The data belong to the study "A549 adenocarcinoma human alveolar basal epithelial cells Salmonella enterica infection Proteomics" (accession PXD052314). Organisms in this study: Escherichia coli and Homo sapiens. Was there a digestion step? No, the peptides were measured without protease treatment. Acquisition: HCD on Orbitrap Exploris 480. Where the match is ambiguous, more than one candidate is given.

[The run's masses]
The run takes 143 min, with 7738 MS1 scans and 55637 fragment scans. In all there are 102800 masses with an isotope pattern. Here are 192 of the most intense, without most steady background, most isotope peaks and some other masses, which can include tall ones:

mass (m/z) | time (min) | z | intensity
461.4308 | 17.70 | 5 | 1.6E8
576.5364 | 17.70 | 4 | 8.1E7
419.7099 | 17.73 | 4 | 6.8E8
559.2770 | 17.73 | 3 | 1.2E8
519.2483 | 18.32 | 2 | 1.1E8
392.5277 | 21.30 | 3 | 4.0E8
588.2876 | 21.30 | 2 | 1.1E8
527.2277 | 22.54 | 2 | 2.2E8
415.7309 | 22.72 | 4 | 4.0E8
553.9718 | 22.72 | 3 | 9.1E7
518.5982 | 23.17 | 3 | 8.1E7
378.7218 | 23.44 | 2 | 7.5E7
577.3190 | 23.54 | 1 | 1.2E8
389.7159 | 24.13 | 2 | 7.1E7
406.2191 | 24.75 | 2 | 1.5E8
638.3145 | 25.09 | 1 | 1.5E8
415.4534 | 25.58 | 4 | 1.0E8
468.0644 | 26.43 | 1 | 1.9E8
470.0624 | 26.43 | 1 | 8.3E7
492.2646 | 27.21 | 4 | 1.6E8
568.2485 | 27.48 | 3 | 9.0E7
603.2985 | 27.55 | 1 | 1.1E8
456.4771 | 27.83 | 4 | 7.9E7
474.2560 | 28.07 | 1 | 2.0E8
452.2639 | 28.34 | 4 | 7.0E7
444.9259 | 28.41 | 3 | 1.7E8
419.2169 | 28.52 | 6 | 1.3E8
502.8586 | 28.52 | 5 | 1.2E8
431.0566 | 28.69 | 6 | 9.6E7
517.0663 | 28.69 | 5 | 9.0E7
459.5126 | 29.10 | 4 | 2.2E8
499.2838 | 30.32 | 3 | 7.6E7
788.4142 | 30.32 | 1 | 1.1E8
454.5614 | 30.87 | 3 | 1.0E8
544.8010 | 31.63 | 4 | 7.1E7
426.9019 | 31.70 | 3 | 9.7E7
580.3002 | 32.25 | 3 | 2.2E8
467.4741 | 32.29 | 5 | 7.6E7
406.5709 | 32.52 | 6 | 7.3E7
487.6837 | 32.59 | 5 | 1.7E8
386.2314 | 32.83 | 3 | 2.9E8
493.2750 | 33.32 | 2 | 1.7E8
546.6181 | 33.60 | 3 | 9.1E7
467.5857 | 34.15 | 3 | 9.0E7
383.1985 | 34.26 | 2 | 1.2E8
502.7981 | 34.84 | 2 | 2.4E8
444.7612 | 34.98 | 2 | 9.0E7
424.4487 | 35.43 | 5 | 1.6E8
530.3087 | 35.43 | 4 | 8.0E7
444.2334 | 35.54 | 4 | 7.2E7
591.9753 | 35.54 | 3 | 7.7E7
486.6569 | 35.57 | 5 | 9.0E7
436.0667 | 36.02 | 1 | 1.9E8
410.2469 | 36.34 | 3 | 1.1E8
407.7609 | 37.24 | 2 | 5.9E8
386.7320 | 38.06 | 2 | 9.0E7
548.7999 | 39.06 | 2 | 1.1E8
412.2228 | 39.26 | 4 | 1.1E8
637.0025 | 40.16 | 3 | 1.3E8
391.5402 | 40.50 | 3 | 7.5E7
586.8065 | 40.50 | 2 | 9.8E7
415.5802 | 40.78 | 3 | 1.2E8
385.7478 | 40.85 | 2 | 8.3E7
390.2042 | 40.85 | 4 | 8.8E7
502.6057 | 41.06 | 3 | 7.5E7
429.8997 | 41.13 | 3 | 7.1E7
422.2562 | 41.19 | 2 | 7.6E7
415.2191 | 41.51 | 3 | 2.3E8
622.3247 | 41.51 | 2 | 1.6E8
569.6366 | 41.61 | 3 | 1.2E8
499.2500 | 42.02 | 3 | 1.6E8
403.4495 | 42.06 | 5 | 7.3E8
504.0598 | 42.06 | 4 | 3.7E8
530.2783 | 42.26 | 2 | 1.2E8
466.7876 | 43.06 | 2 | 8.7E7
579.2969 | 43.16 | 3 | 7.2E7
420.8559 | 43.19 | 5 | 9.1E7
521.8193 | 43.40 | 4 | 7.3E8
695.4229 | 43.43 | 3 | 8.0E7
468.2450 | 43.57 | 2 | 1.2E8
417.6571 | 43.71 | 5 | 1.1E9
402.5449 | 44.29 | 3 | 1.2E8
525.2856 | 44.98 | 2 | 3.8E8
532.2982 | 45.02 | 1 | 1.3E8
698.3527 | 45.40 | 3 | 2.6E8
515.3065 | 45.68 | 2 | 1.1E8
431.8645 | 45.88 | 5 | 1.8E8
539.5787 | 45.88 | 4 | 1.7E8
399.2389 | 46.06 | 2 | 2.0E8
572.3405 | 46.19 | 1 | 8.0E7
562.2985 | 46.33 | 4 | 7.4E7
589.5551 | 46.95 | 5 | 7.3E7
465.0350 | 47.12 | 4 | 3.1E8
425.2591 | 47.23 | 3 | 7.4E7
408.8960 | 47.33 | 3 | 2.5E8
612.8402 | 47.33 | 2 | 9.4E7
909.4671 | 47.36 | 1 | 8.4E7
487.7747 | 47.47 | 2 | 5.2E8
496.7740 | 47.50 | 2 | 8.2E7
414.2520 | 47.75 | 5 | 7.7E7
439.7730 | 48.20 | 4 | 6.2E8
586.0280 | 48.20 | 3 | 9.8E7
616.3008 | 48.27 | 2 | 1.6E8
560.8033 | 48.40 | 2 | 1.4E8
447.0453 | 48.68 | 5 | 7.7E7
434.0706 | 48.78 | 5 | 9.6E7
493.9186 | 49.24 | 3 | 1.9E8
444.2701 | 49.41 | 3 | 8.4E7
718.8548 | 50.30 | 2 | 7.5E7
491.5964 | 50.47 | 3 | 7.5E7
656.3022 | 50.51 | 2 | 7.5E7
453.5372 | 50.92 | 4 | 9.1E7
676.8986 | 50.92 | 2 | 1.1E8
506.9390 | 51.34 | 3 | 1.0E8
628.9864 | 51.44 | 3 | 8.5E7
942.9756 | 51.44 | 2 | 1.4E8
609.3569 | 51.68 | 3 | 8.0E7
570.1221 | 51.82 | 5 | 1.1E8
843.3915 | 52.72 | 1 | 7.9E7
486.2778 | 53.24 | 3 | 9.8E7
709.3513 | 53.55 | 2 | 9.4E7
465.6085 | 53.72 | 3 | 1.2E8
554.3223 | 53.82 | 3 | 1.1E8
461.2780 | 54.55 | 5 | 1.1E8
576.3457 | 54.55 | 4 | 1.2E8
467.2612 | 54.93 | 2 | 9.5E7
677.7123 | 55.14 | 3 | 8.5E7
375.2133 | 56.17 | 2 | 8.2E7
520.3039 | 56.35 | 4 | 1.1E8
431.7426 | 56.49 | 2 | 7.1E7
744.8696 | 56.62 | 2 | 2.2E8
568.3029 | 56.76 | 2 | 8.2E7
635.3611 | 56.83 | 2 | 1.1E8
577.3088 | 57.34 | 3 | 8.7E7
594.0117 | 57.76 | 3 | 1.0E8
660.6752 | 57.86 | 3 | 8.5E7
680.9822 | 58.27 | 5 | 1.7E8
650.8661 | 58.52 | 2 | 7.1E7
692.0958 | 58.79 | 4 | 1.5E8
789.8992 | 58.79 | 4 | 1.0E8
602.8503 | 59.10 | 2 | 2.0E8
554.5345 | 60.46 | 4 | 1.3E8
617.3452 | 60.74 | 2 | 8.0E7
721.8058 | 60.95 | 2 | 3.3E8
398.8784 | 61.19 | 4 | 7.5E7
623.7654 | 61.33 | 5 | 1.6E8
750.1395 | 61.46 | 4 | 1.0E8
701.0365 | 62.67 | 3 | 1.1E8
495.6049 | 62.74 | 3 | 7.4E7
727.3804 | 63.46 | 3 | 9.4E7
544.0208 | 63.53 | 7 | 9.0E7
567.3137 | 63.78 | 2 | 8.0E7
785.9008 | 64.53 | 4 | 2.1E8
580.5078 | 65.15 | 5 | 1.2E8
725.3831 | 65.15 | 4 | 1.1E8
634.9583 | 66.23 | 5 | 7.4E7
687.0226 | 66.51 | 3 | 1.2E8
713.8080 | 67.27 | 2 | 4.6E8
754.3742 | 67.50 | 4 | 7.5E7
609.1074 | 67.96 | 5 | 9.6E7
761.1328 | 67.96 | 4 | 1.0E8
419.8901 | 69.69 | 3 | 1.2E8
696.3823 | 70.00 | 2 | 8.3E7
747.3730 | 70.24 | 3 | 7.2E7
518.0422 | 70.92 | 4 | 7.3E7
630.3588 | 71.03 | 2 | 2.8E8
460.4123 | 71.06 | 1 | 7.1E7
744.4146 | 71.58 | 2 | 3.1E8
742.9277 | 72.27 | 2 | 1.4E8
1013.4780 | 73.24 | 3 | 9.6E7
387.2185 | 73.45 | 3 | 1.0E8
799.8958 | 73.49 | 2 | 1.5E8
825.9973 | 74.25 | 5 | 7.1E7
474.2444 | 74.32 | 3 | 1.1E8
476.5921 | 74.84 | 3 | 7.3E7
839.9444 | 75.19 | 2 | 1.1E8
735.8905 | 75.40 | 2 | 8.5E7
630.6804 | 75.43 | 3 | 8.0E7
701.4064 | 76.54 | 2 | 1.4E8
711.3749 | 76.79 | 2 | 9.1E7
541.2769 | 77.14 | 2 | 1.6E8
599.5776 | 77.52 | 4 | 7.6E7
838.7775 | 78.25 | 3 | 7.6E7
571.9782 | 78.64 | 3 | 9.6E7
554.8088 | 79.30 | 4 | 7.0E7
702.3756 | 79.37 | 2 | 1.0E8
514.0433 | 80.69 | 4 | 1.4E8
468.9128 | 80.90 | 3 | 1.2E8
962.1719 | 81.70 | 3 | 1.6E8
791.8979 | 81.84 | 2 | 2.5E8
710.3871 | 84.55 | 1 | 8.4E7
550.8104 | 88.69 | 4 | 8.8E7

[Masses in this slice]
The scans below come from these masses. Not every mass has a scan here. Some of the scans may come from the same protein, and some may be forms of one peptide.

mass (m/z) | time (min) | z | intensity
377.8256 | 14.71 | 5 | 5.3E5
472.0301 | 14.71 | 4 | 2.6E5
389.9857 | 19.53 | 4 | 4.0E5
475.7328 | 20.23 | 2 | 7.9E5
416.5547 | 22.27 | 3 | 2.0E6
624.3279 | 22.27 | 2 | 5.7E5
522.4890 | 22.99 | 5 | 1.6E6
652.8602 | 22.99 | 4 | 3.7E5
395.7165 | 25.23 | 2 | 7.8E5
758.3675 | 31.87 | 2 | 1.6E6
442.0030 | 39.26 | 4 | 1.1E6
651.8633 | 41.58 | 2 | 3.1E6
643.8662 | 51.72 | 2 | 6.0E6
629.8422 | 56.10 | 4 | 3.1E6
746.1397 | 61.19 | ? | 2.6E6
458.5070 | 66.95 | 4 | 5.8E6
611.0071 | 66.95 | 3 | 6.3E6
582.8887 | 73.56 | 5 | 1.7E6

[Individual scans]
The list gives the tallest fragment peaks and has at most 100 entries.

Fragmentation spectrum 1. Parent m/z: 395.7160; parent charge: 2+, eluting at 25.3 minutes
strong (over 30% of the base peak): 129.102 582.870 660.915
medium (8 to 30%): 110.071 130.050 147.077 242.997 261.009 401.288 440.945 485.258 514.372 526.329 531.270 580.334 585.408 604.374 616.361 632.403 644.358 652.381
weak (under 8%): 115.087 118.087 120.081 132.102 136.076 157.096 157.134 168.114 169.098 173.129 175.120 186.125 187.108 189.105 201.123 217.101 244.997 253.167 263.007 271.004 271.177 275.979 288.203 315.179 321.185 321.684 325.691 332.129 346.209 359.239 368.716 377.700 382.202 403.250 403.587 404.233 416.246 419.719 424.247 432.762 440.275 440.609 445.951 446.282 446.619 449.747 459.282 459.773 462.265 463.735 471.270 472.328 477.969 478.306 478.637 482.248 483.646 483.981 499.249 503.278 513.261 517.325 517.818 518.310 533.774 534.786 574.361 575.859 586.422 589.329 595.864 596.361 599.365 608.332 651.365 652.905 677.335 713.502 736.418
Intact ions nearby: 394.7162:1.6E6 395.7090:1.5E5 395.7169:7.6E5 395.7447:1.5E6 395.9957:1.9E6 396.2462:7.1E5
What it could be: unassigned

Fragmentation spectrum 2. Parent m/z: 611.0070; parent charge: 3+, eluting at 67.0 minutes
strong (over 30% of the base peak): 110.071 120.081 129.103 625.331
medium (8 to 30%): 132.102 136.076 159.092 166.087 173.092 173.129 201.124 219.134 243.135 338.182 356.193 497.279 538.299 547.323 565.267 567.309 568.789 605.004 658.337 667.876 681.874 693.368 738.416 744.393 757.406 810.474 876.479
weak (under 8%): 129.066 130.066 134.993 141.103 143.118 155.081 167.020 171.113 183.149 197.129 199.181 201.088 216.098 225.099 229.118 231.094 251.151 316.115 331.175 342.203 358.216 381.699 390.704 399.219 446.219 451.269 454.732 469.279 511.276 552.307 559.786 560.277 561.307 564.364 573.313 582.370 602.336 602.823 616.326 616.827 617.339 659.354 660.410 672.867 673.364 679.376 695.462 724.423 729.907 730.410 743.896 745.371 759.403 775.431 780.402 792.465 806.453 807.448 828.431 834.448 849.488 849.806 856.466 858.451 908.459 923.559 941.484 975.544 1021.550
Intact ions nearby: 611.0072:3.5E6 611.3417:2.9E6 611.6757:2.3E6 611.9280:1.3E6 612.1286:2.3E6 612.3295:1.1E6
What it could be:
#1 SSRFSKSQLDIIIHSL (confidence 99%)
Protein: X-ray repair cross-complementing protein 5 (XRCC5, P13010)
Labelled peaks: 110.071 [immonium H] | 120.081 [immonium F] | 625.331 [b11^2] | 681.874 [b12^2] | 356.193 [y3] | 568.789 [b10^2] | 693.368 [b6] | 132.102 [y1] | 605.004 [prec-H2O^3] | 738.416 [b13^2] | 219.134 [y2] | 201.124 [y2-H2O] | 338.182 [y3-H2O] | 810.474 [y7] | 216.098 [SQ internal] | 225.099 [HS internal] | 616.827 [b11-H2O^2 M+1] | 251.151 [IH internal] | 511.276 [b9^2] | 673.364 [b12-NH3^2] | 616.326 [b11-H2O^2] | 469.279 [y4] | 792.465 [y7-H2O] | 342.203 [LDI internal] | 229.118 [LD internal] | 923.559 [y8] | 451.269 [y4-H2O] | 390.704 [b7^2] | 730.410 [b13-NH3^2 M+1] | 559.786 [b10-H2O^2] | 672.867 [b12-H2O^2] | 908.459 [b8] | 560.277 [b10-NH3^2] | 780.402 [b7] | 454.732 [b8^2] | 446.219 [b8-NH3^2] | 331.175 [b3] | 729.907 [b13-NH3^2] | 381.699 [b7-H2O^2] | 1021.550 [b9]

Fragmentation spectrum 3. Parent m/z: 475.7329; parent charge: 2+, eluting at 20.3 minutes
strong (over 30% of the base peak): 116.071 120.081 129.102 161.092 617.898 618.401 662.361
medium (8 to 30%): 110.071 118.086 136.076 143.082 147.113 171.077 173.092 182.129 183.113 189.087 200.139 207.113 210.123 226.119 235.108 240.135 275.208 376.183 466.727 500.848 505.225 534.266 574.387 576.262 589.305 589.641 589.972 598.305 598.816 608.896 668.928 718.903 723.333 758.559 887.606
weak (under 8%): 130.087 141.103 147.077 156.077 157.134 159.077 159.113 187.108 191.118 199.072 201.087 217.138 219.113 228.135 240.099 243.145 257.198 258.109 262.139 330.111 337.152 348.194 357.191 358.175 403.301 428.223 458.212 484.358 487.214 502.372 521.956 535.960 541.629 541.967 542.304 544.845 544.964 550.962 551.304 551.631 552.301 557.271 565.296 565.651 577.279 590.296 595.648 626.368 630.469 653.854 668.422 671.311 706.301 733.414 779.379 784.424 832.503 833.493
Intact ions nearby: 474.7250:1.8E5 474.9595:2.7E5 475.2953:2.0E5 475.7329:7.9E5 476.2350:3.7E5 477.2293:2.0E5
What it could be:
#1 QVFAENKD (confidence 99%)
Protein: X-ray repair cross-complementing protein 5 (XRCC5, P13010)
Labelled peaks: 120.081 [immonium F] | 200.139 [a2] | 723.333 [y6] | 576.262 [y5] | 210.123 [b2-H2O] | 376.183 [y3] | 466.727 [prec-H2O^2] | 505.225 [y4] | 262.139 [y2] | 358.175 [b3-NH3] | 557.271 [b5-H2O] | 487.214 [y4-H2O] | 706.301 [y6-NH3] | 228.135 [b2] | 671.311 [b6-H2O] | 357.191 [b3-H2O]

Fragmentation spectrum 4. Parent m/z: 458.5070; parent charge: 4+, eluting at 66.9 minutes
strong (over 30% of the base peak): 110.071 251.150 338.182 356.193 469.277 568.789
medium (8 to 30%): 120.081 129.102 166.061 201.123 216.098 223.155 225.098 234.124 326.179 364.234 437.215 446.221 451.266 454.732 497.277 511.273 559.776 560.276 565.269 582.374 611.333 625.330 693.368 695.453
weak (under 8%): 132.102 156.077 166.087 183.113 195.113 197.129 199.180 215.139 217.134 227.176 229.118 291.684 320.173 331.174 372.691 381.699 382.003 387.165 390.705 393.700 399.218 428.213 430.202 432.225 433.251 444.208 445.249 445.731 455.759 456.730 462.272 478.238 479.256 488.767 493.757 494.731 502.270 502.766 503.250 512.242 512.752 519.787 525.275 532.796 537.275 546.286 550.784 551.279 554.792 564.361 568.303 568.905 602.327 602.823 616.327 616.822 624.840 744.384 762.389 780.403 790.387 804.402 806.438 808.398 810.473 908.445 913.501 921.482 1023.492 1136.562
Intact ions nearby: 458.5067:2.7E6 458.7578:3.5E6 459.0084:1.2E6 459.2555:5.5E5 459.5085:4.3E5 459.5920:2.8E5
Same neutral mass as scan 2, at another charge and at about the same time. Shared peaks include scan 2's b8^2, b9^2, b10^2, b11^2, y1, y3, y4 and y7.
What it could be:
#1 SSRFSKSQLDIIIHSL (confidence 99%)
Protein: X-ray repair cross-complementing protein 5 (XRCC5, P13010)
Labelled peaks: 568.789 [b10^2] | 251.150 [IH internal] | 356.193 [y3] | 469.277 [y4] | 110.071 [immonium H] | 338.182 [y3-H2O] | 451.266 [y4-H2O] | 454.732 [b8^2] | 364.234 [IIH internal] | 693.368 [b6] | 625.330 [b11^2] | 446.221 [b8-NH3^2] | 225.098 [HS internal] | 565.269 [b5] | 511.273 [b9^2] | 560.276 [b10-NH3^2] | 216.098 [SQ internal] | 120.081 [immonium F] | 201.123 [y2-H2O] | 559.776 [b10-H2O^2] | 695.453 [y6] | 223.155 [IH-CO internal] | 564.361 [y5-H2O] | 331.174 [b3] | 502.766 [b9-NH3^2] | 291.684 [y5^2] | 199.180 [II-CO internal] | 445.731 [b8-H2O^2] | 229.118 [LD internal] | 478.238 [b4] | 616.822 [b11-NH3^2] | 908.445 [b8] | 1136.562 [b10] | 810.473 [y7] | 537.275 [a5] | 780.403 [b7] | 381.699 [b7-H2O^2] | 616.327 [b11-H2O^2] | 166.087 [b3^2] | 762.389 [b7-H2O] | 502.270 [b9-H2O^2] | 390.705 [b7^2] | 132.102 [y1] | 227.176 [II internal] | 444.208 [SQLD internal]

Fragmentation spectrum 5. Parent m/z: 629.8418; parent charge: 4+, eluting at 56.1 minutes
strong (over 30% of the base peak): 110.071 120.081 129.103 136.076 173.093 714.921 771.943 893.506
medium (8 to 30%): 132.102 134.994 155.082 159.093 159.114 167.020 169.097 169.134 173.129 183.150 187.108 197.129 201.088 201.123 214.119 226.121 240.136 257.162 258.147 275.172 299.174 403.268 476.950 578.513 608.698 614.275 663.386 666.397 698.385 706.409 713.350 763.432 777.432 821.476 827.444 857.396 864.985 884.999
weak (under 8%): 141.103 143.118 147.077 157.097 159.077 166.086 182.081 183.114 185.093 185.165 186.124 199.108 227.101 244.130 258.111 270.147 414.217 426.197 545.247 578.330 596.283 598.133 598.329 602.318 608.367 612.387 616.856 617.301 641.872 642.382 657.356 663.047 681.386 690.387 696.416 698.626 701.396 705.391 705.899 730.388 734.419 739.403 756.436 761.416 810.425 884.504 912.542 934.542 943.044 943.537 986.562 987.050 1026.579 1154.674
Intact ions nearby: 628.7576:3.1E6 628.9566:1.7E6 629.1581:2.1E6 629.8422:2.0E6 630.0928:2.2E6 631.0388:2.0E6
What it could be:
#1 AEGSVTSVGSVNPAENFRVLVKQK (confidence 99%)
Protein: X-ray repair cross-complementing protein 5 (XRCC5, P13010)
Labelled peaks: 129.103 [y1-H2O] | 714.921 [y12^2] | 120.081 [immonium F] | 771.943 [y13^2] | 173.093 [a2] | 893.506 [y16^2] | 201.088 [b2] | 476.950 [y12^3] | 226.121 [GSV-H2O internal] | 275.172 [y2] | 258.147 [y2-NH3] | 884.999 [y16-NH3^2] | 706.409 [y12-NH3^2] | 666.397 [y11^2] | 821.476 [y14^2] | 403.268 [y3] | 614.275 [b7-H2O] | 857.396 [b10-H2O] | 763.432 [y13-NH3^2] | 864.985 [y15^2] | 713.350 [b8-H2O] | 257.162 [y2-H2O] | 258.111 [b3] | 986.562 [y18^2] | 244.130 [GSV internal] | 943.044 [y17^2] | 426.197 [b5-H2O] | 884.504 [y16-H2O^2]

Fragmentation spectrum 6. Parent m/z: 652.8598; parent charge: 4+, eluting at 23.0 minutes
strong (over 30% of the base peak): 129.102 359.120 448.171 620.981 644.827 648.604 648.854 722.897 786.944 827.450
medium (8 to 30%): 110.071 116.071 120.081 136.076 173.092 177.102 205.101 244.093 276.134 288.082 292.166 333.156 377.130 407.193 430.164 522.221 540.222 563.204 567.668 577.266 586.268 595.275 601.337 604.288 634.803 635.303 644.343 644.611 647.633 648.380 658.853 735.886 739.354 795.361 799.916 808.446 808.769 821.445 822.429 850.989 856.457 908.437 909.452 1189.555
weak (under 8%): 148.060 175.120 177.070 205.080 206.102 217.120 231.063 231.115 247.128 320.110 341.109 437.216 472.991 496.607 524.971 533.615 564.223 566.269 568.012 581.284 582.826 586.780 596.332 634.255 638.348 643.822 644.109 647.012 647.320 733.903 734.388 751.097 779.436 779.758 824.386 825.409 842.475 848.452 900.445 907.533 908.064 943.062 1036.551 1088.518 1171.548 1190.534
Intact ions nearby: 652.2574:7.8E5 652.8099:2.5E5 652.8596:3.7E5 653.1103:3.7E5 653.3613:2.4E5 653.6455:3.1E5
What it could be:
#1 KGSSNSYAIKKKDELERVAKSNR (confidence 99%)
Protein: Small ribosomal subunit protein uS7 (RPS5, P46782)
Labelled peaks: 648.854 [prec-NH3^4 M+1] | 648.604 [prec-NH3^4] | 827.450 [y22^3] | 786.944 [y13^2] | 722.897 [y12^2] | 601.337 [y10^2] | 850.989 [y14^2] | 908.437 [b9] | 136.076 [immonium Y] | 808.446 [y21^3] | 658.853 [y11^2] | 795.361 [b8] | 567.668 [y14^3] | 582.826 [b11^2] | 779.436 [y20^3] | 524.971 [y13^3] | 1036.551 [b10] | 842.475 [y14-NH3^2] | 638.348 [b12-NH3^2] | 943.062 [y16^2] | 175.120 [y1] | 907.533 [y15^2]

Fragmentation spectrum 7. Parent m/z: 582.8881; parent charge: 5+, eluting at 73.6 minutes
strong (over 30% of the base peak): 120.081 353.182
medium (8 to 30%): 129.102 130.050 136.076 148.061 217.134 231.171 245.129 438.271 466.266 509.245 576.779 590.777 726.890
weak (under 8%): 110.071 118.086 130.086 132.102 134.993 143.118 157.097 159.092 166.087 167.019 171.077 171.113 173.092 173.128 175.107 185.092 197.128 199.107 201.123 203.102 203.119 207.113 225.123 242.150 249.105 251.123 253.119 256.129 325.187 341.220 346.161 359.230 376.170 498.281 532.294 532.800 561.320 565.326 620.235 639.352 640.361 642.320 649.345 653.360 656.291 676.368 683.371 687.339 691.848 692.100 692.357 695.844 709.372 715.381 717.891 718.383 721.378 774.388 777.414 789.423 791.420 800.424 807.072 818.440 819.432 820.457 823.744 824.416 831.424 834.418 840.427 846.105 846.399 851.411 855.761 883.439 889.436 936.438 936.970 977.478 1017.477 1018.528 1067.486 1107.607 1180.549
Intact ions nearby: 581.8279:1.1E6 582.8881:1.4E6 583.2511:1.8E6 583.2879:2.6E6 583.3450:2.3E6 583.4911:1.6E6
What it could be:
#1 PFMEDLRQYMFSSLKNSKKYAPTE (confidence 99%)
Protein: X-ray repair cross-complementing protein 5 (XRCC5, P13010)
Labelled peaks: 120.081 [immonium F] | 136.076 [immonium Y] | 148.061 [y1] | 217.134 [a2] | 245.129 [b2] | 590.777 [b9^2] | 509.245 [b8^2] | 726.890 [y13^2] | 130.050 [y1-H2O] | 620.235 [b5] | 800.424 [y14^2] | 346.161 [y3] | 683.371 [y12^2] | 889.436 [b7] | 656.291 [b10^2] | 791.420 [y14-H2O^2] | 717.891 [y13-H2O^2] | 249.105 [y2] | 819.432 [y7-NH3] | 718.383 [y13-NH3^2] | 1017.477 [b8] | 376.170 [b3] | 1180.549 [b9] | 855.761 [b21^3] | 818.440 [y7-H2O]

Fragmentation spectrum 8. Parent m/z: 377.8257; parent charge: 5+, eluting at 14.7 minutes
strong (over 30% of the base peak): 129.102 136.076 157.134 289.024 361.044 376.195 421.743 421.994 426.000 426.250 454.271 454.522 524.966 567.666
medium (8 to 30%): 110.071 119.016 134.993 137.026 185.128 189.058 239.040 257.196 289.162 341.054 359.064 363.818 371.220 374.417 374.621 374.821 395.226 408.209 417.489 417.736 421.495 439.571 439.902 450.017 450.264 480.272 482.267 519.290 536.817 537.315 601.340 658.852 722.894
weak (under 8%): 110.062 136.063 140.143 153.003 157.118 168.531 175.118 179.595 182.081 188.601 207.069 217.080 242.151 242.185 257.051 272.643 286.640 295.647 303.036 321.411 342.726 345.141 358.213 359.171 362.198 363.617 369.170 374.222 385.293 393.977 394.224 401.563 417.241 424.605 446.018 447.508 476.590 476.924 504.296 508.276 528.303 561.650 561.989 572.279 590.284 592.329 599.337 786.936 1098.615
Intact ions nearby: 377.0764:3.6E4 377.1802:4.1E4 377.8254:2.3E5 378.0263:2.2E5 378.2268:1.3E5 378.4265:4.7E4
Against scan 6, this peptide measures about 723.32 Da lighter. Recurring here: scan 6's y1, y10^2, y11^2, y12^2, y13^2, y13^3 and y14^3.
What it could be:
#1 AIKKKDELERVAKSNR (confidence 99%)
Protein: Small ribosomal subunit protein uS7 (RPS5, P46782)
Labelled peaks: 157.134 [a2] | 524.966 [y13^3] | 567.666 [y14^3] | 376.195 [y3] | 658.852 [y11^2] | 537.315 [y9^2 M+1] | 480.272 [y8^2] | 536.817 [y9^2] | 722.894 [y12^2] | 601.340 [y10^2] | 482.267 [y12^3] | 374.621 [prec-NH3^5 M+1] | 374.821 [prec-NH3^5 M+2] | 289.162 [y2] | 439.902 [y11^3 M+1] | 374.417 [prec-NH3^5] | 185.128 [b2] | 439.571 [y11^3] | 363.818 [y15^5 M+1] | 363.617 [y15^5] | 504.296 [y4] | 175.118 [y1] | 157.118 [b3^2] | 385.293 [KKK internal] | 188.601 [y3^2] | 374.222 [prec-H2O^5] | 342.726 [b6^2] | 786.936 [y13^2] | 358.213 [y9^3] | 592.329 [y10-H2O^2] | 528.303 [b9^2] | 359.171 [y3-NH3] | 179.595 [y3-H2O^2]

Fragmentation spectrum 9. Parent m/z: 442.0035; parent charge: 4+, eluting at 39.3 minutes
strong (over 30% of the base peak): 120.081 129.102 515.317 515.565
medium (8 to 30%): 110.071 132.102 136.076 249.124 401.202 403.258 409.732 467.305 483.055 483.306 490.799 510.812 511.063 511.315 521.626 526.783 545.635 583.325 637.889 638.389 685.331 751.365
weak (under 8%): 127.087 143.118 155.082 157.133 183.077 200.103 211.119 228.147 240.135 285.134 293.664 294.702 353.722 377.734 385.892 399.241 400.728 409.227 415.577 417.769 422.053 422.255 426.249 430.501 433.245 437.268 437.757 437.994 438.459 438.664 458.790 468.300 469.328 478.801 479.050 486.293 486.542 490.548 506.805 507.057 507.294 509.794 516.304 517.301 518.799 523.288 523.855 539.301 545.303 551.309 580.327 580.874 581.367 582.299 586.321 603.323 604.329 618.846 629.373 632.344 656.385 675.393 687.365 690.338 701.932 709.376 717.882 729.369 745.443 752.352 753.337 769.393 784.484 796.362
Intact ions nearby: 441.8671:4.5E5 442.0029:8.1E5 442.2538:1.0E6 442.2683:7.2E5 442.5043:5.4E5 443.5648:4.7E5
What it could be:
#1 ARLKFEKYFNHKAL (confidence 99%)
Protein: Ubiquitin-like modifier-activating enzyme 6 (UBA6, A0AVT1)
Labelled peaks: 120.081 [immonium F] | 110.071 [immonium H] | 132.102 [y1] | 136.076 [immonium Y] | 545.635 [b13^3 M+1] | 583.325 [b9-H2O^2] | 521.626 [b12^3] | 468.300 [y4] | 469.328 [b4] | 545.303 [b13^3] | 437.268 [b7^2] | 211.119 [b2-NH3] | 745.443 [b6] | 228.147 [b2] | 509.794 [b8-H2O^2] | 518.799 [b8^2] | 709.376 [b11-NH3^2] | 433.245 [b10^3] | 717.882 [b11^2]

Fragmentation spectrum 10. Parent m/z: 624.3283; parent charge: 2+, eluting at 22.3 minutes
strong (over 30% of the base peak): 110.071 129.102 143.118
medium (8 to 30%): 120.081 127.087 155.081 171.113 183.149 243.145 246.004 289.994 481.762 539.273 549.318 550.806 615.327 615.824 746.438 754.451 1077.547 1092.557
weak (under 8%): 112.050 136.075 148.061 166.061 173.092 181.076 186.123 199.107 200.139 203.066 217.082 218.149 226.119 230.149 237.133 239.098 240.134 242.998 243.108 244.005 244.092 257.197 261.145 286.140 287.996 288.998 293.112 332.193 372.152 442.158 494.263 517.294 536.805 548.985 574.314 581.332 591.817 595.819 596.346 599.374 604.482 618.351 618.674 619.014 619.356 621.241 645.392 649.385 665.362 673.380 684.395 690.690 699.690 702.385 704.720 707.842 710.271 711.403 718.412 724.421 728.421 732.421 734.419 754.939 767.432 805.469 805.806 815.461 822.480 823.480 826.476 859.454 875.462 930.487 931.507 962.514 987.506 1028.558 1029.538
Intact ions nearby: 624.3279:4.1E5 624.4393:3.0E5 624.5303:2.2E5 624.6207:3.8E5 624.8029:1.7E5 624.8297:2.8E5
What it could be:
#1 GLDSETKKQLE (confidence 99%)
Protein: M-phase phosphoprotein 6 (MPHOSPH6, Q99547)
Labelled peaks: 143.118 [a2] | 171.113 [b2] | 1077.547 [y9] | 539.273 [y9^2] | 746.438 [y6] | 615.824 [prec-NH3^2] | 615.327 [prec-H2O^2] | 481.762 [y8^2] | 550.806 [b10^2] | 962.514 [y8] | 261.145 [y2] | 286.140 [b3] | 148.061 [y1] | 517.294 [y4] | 987.506 [b9] | 595.819 [y10^2] | 645.392 [y5] | 859.454 [b8] | 494.263 [b9^2] | 728.421 [y6-H2O]

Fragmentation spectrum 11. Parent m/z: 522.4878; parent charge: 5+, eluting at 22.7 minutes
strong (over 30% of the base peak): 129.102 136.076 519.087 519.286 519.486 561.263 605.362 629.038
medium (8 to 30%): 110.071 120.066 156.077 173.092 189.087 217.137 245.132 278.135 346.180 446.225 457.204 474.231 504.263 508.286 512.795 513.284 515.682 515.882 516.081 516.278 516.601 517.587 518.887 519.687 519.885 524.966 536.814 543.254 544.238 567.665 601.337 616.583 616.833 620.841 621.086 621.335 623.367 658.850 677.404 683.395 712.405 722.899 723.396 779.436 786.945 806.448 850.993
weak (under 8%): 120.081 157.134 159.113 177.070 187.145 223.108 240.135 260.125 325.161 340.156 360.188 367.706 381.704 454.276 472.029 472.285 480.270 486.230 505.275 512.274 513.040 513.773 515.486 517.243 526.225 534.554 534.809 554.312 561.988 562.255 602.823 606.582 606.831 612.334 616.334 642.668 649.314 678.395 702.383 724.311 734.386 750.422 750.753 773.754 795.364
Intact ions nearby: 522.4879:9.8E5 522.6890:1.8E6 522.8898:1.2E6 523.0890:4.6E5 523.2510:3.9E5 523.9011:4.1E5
Same neutral mass as scan 6, at another charge and at about the same time. The peaks in common include that scan's b8, y10^2, y11^2, y12^2, y13^2, y13^3, y14^2 and y14^3.
What it could be:
#1 KGSSNSYAIKKKDELERVAKSNR (confidence 99%)
Protein: Small ribosomal subunit protein uS7 (RPS5, P46782)
Labelled peaks: 629.038 [y16^3] | 136.076 [immonium Y] | 519.286 [prec-NH3^5 M+1] | 519.486 [prec-NH3^5 M+2] | 519.087 [prec-NH3^5] | 561.263 [b6] | 605.362 [y15^3] | 567.665 [y14^3] | 683.395 [y17^3] | 519.687 [prec-NH3^5 M+3] | 786.945 [y13^2] | 658.850 [y11^2] | 601.337 [y10^2] | 712.405 [y18^3] | 723.396 [y12^2 M+1] | 722.899 [y12^2] | 544.238 [b6-NH3] | 474.231 [b5] | 543.254 [b6-H2O] | 850.993 [y14^2] | 457.204 [b5-NH3] | 536.814 [y9^2] | 518.887 [prec-H2O^5] | 524.966 [y13^3] | 750.753 [y19^3 M+1] | 795.364 [b8] | 480.270 [y8^2] | 360.188 [b4] | 702.383 [b19^3] | 750.422 [y19^3]

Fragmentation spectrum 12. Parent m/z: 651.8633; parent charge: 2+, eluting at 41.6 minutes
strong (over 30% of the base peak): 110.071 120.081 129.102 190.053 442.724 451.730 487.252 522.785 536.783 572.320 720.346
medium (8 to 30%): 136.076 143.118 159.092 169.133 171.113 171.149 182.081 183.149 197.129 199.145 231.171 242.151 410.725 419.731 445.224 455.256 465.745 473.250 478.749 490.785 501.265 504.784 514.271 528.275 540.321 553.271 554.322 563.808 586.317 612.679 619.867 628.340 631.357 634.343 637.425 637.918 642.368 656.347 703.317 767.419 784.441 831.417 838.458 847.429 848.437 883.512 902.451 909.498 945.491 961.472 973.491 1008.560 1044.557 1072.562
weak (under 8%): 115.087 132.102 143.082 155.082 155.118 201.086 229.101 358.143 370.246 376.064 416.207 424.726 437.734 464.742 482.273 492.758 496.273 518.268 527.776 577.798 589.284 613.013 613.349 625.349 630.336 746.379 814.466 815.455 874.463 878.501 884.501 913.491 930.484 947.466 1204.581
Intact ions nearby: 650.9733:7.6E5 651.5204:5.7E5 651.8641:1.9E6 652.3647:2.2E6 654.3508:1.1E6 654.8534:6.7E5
What it could be:
#1 (ac)-M(ox)VRSGNKAAVVL (confidence 99%)
Protein: X-ray repair cross-complementing protein 5 (XRCC5, P13010)
Labelled peaks: 487.252 [b9^2] | 536.783 [b10^2] | 451.730 [b8^2] | 190.053 [b1] | 442.724 [b8-H2O^2] | 703.317 [b6] | 619.867 [prec-CH4SO^2] | 831.417 [b7] | 902.451 [b8] | 973.491 [b9] | 231.171 [y2] | 528.275 [b10-NH3^2] | 586.317 [b11^2] | 1072.562 [b10] | 767.419 [b7-CH4SO] | 445.224 [b3] | 242.151 [AAV internal] | 909.498 [b9-CH4SO] | 1008.560 [b10-CH4SO] | 838.458 [b8-CH4SO] | 945.491 [a9] | 1044.557 [a10] | 416.207 [b7^2] | 370.246 [KAAV internal] | 132.102 [y1] | 874.463 [a8] | 527.776 [b10-H2O^2]

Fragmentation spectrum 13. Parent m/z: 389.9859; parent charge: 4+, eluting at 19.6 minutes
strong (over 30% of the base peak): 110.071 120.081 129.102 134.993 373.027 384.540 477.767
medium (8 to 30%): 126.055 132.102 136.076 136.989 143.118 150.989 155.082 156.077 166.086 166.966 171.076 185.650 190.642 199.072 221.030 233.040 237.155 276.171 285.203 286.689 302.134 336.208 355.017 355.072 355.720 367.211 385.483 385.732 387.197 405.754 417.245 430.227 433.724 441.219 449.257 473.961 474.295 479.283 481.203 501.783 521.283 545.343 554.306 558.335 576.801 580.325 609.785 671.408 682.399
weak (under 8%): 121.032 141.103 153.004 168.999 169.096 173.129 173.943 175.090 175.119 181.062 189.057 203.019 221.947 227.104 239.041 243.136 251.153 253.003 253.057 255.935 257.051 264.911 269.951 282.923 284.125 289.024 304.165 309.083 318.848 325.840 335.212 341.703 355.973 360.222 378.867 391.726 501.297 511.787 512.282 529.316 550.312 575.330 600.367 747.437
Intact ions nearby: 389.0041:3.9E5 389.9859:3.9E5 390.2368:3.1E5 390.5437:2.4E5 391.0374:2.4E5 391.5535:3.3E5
What it could be:
#1 RKLCVFKKIERH (confidence 99%)
Protein: X-ray repair cross-complementing protein 5 (XRCC5, P13010)
Labelled peaks: 110.071 [immonium H] | 120.081 [immonium F] | 554.306 [y4] | 479.283 [y7^2] | 682.399 [y5] | 285.203 [b2] | 580.325 [y9^2] | 441.219 [y3] | 156.077 [y1] | 405.754 [y6^2] | 385.732 [prec-NH3^4] | 190.642 [b3-H2O^2] | 385.483 [prec-H2O^4] | 501.297 [b4] | 747.437 [b6] | 335.212 [b8^3] | 251.153 [b4^2] | 600.367 [b5] | 341.703 [y5^2]

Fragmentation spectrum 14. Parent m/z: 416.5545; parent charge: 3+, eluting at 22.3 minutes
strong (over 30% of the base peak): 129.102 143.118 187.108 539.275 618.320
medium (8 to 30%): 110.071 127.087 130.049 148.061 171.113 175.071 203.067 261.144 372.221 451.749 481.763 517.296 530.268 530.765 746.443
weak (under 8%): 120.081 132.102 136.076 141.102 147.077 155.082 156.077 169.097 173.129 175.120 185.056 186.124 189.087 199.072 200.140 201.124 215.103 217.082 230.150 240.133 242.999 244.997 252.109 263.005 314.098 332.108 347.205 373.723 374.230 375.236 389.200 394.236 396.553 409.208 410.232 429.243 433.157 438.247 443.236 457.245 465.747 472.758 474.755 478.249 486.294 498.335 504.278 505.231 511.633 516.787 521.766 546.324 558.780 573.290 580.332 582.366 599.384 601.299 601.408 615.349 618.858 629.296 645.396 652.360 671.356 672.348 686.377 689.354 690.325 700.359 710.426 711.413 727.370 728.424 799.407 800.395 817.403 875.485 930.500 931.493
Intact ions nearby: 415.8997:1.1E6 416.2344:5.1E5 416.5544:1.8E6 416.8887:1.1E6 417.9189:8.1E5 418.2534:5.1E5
The same neutral mass as scan 10, in a different charge state and at about the same time. Shared peaks include scan 10's b2, y1, y2, y4, y5, y6, y8^2 and y9^2.
What it could be:
#1 GLDSETKKQLE (confidence 99%)
Protein: M-phase phosphoprotein 6 (MPHOSPH6, Q99547)
Labelled peaks: 143.118 [a2] | 539.275 [y9^2] | 481.763 [y8^2] | 148.061 [y1] | 171.113 [b2] | 746.443 [y6] | 261.144 [y2] | 530.765 [y9-NH3^2] | 530.268 [y9-H2O^2] | 130.049 [y1-H2O] | 517.296 [y4] | 314.098 [DSE-H2O internal] | 373.723 [y6^2] | 429.243 [y7-H2O^2] | 645.396 [y5] | 728.424 [y6-H2O] | 875.485 [y7] | 332.108 [DSE internal] | 472.758 [y8-H2O^2] | 389.200 [y3] | 438.247 [y7^2] | 433.157 [DSET internal]

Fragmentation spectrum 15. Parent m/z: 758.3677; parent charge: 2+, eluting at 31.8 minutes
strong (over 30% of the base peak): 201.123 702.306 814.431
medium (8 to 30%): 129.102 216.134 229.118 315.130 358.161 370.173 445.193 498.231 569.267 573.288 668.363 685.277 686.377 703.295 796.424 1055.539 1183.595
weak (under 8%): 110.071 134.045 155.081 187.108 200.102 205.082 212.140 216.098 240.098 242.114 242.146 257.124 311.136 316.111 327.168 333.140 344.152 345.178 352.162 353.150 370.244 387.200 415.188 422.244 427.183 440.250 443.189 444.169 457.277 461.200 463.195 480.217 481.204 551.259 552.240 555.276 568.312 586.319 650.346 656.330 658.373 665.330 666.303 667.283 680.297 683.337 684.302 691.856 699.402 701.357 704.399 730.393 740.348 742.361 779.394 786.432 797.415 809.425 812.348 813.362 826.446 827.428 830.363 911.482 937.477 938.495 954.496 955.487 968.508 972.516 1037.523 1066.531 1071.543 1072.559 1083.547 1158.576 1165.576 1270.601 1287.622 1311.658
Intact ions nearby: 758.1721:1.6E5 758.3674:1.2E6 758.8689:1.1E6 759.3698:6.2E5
What it could be:
#1 DIESKIQPGSQQAD (confidence 99%)
Protein: X-ray repair cross-complementing protein 5 (XRCC5, P13010)
Labelled peaks: 702.306 [y7] | 201.123 [a2] | 814.431 [b7] | 686.377 [b6] | 229.118 [b2] | 498.231 [PGSQQ internal] | 668.363 [b6-H2O] | 569.267 [PGSQQA internal] | 685.277 [y7-NH3] | 216.134 [SK internal] | 370.173 [QPGS internal] | 358.161 [b3] | 796.424 [b7-H2O] | 315.130 [y3-H2O] | 445.193 [b4] | 573.288 [b5] | 1183.595 [b11] | 1055.539 [b10] | 1158.576 [y11] | 205.082 [y2] | 134.045 [y1] | 1287.622 [y12] | 333.140 [y3] | 812.348 [y8-H2O] | 968.508 [b9] | 683.337 [b13-NH3^2] | 830.363 [y8] | 786.432 [a7] | 327.168 [ESK-H2O internal] | 443.189 [y4-H2O] | 656.330 [b12^2] | 457.277 [SKIQ internal] | 345.178 [ESK internal] | 257.124 [QQ internal] | 1037.523 [b10-H2O] | 216.098 [SQ internal] | 1165.576 [b11-H2O] | 1071.543 [y10] | 555.276 [b5-H2O] | 316.111 [y3-NH3] | 691.856 [b13^2] | 200.102 [QA internal] | 155.081 [PG internal] | 1270.601 [y12-NH3] | 370.244 [KIQ internal] | 911.482 [b8] | 242.114 [PGS internal] | 444.169 [y4-NH3] | 461.200 [y4] | 1311.658 [b12] | 658.373 [a6] | 427.183 [b4-H2O]

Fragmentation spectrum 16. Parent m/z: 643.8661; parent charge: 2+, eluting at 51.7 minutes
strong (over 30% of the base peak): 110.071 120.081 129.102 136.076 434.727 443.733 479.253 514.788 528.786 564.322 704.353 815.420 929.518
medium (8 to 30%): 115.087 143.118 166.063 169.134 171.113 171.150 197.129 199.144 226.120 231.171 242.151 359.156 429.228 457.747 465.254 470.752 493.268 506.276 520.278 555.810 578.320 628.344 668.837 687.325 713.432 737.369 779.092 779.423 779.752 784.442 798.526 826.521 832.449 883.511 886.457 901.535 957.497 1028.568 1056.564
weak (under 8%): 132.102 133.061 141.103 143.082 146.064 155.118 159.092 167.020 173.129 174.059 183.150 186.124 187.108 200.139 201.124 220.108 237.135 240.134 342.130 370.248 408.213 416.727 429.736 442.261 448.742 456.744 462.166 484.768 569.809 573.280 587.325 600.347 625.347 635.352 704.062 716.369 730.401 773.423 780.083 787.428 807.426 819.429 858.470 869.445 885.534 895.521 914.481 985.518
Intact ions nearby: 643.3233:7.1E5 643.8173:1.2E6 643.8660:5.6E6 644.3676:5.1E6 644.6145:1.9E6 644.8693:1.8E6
Against scan 12, the neutral mass is about 15.99 Da lighter. Recurring here: scan 12's y1 and y2. Moved by the same mass, divided by the ion's charge: scan 12's b1 to 174.059, b3 to 429.228, b6 to 687.325, b7 to 815.420, b7^2 to 408.213.
What it could be:
#1 (ac)-MVRSGNKAAVVL (confidence 99%)
Protein: X-ray repair cross-complementing protein 5 (XRCC5, P13010)
Labelled peaks: 479.253 [b9^2] | 434.727 [b8-H2O^2] | 528.786 [b10^2] | 815.420 [b7] | 443.733 [b8^2] | 687.325 [b6] | 957.497 [b9] | 886.457 [b8] | 231.171 [y2] | 1056.564 [b10] | 429.228 [b3] | 520.278 [b10-NH3^2] | 578.320 [b11^2] | 1028.568 [a10] | 242.151 [AAV internal] | 146.064 [a1] | 174.059 [b1] | 370.248 [KAAV internal] | 408.213 [b7^2] | 573.280 [b5] | 132.102 [y1] | 569.809 [b11-NH3^2] | 787.428 [a7] | 635.352 [prec-NH3^2]

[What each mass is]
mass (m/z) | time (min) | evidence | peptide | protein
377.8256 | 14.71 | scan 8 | AIKKKDELERVAKSNR | RPS5
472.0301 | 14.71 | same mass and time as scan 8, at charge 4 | AIKKKDELERVAKSNR | RPS5
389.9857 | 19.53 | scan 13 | RKLCVFKKIERH | XRCC5
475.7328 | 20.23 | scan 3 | QVFAENKD | XRCC5
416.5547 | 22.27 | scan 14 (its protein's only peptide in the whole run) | GLDSETKKQLE | MPHOSPH6 (rests on one peptide)
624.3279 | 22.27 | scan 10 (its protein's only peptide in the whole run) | GLDSETKKQLE | MPHOSPH6 (rests on one peptide)
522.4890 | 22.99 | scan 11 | KGSSNSYAIKKKDELERVAKSNR | RPS5
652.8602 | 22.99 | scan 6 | KGSSNSYAIKKKDELERVAKSNR | RPS5
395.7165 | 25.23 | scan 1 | unassigned | -
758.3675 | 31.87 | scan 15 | DIESKIQPGSQQAD | XRCC5
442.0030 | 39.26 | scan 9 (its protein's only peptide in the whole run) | ARLKFEKYFNHKAL | UBA6 (rests on one peptide)
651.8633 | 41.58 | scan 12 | (ac)-M(ox)VRSGNKAAVVL | XRCC5
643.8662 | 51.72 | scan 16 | (ac)-MVRSGNKAAVVL | XRCC5
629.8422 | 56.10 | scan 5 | AEGSVTSVGSVNPAENFRVLVKQK | XRCC5
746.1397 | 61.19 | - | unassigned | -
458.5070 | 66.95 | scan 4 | SSRFSKSQLDIIIHSL | XRCC5
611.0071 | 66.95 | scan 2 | SSRFSKSQLDIIIHSL | XRCC5
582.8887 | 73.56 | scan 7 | PFMEDLRQYMFSSLKNSKKYAPTE | XRCC5

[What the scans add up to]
- Scans 2, 3, 4, 5, 7, 12, 13, 15 and 16: 7 peptides of X-ray repair cross-complementing protein 5 (XRCC5, P13010). These scans cover residues 1-12, 45-52, 93-106, 139-154, 232-243, 425-448 and 582-605 of its 732 residues.
- Scans 6, 8 and 11: 2 peptides of Small ribosomal subunit protein uS7 (RPS5, P46782). These scans cover residues 182-204 of its 204 residues.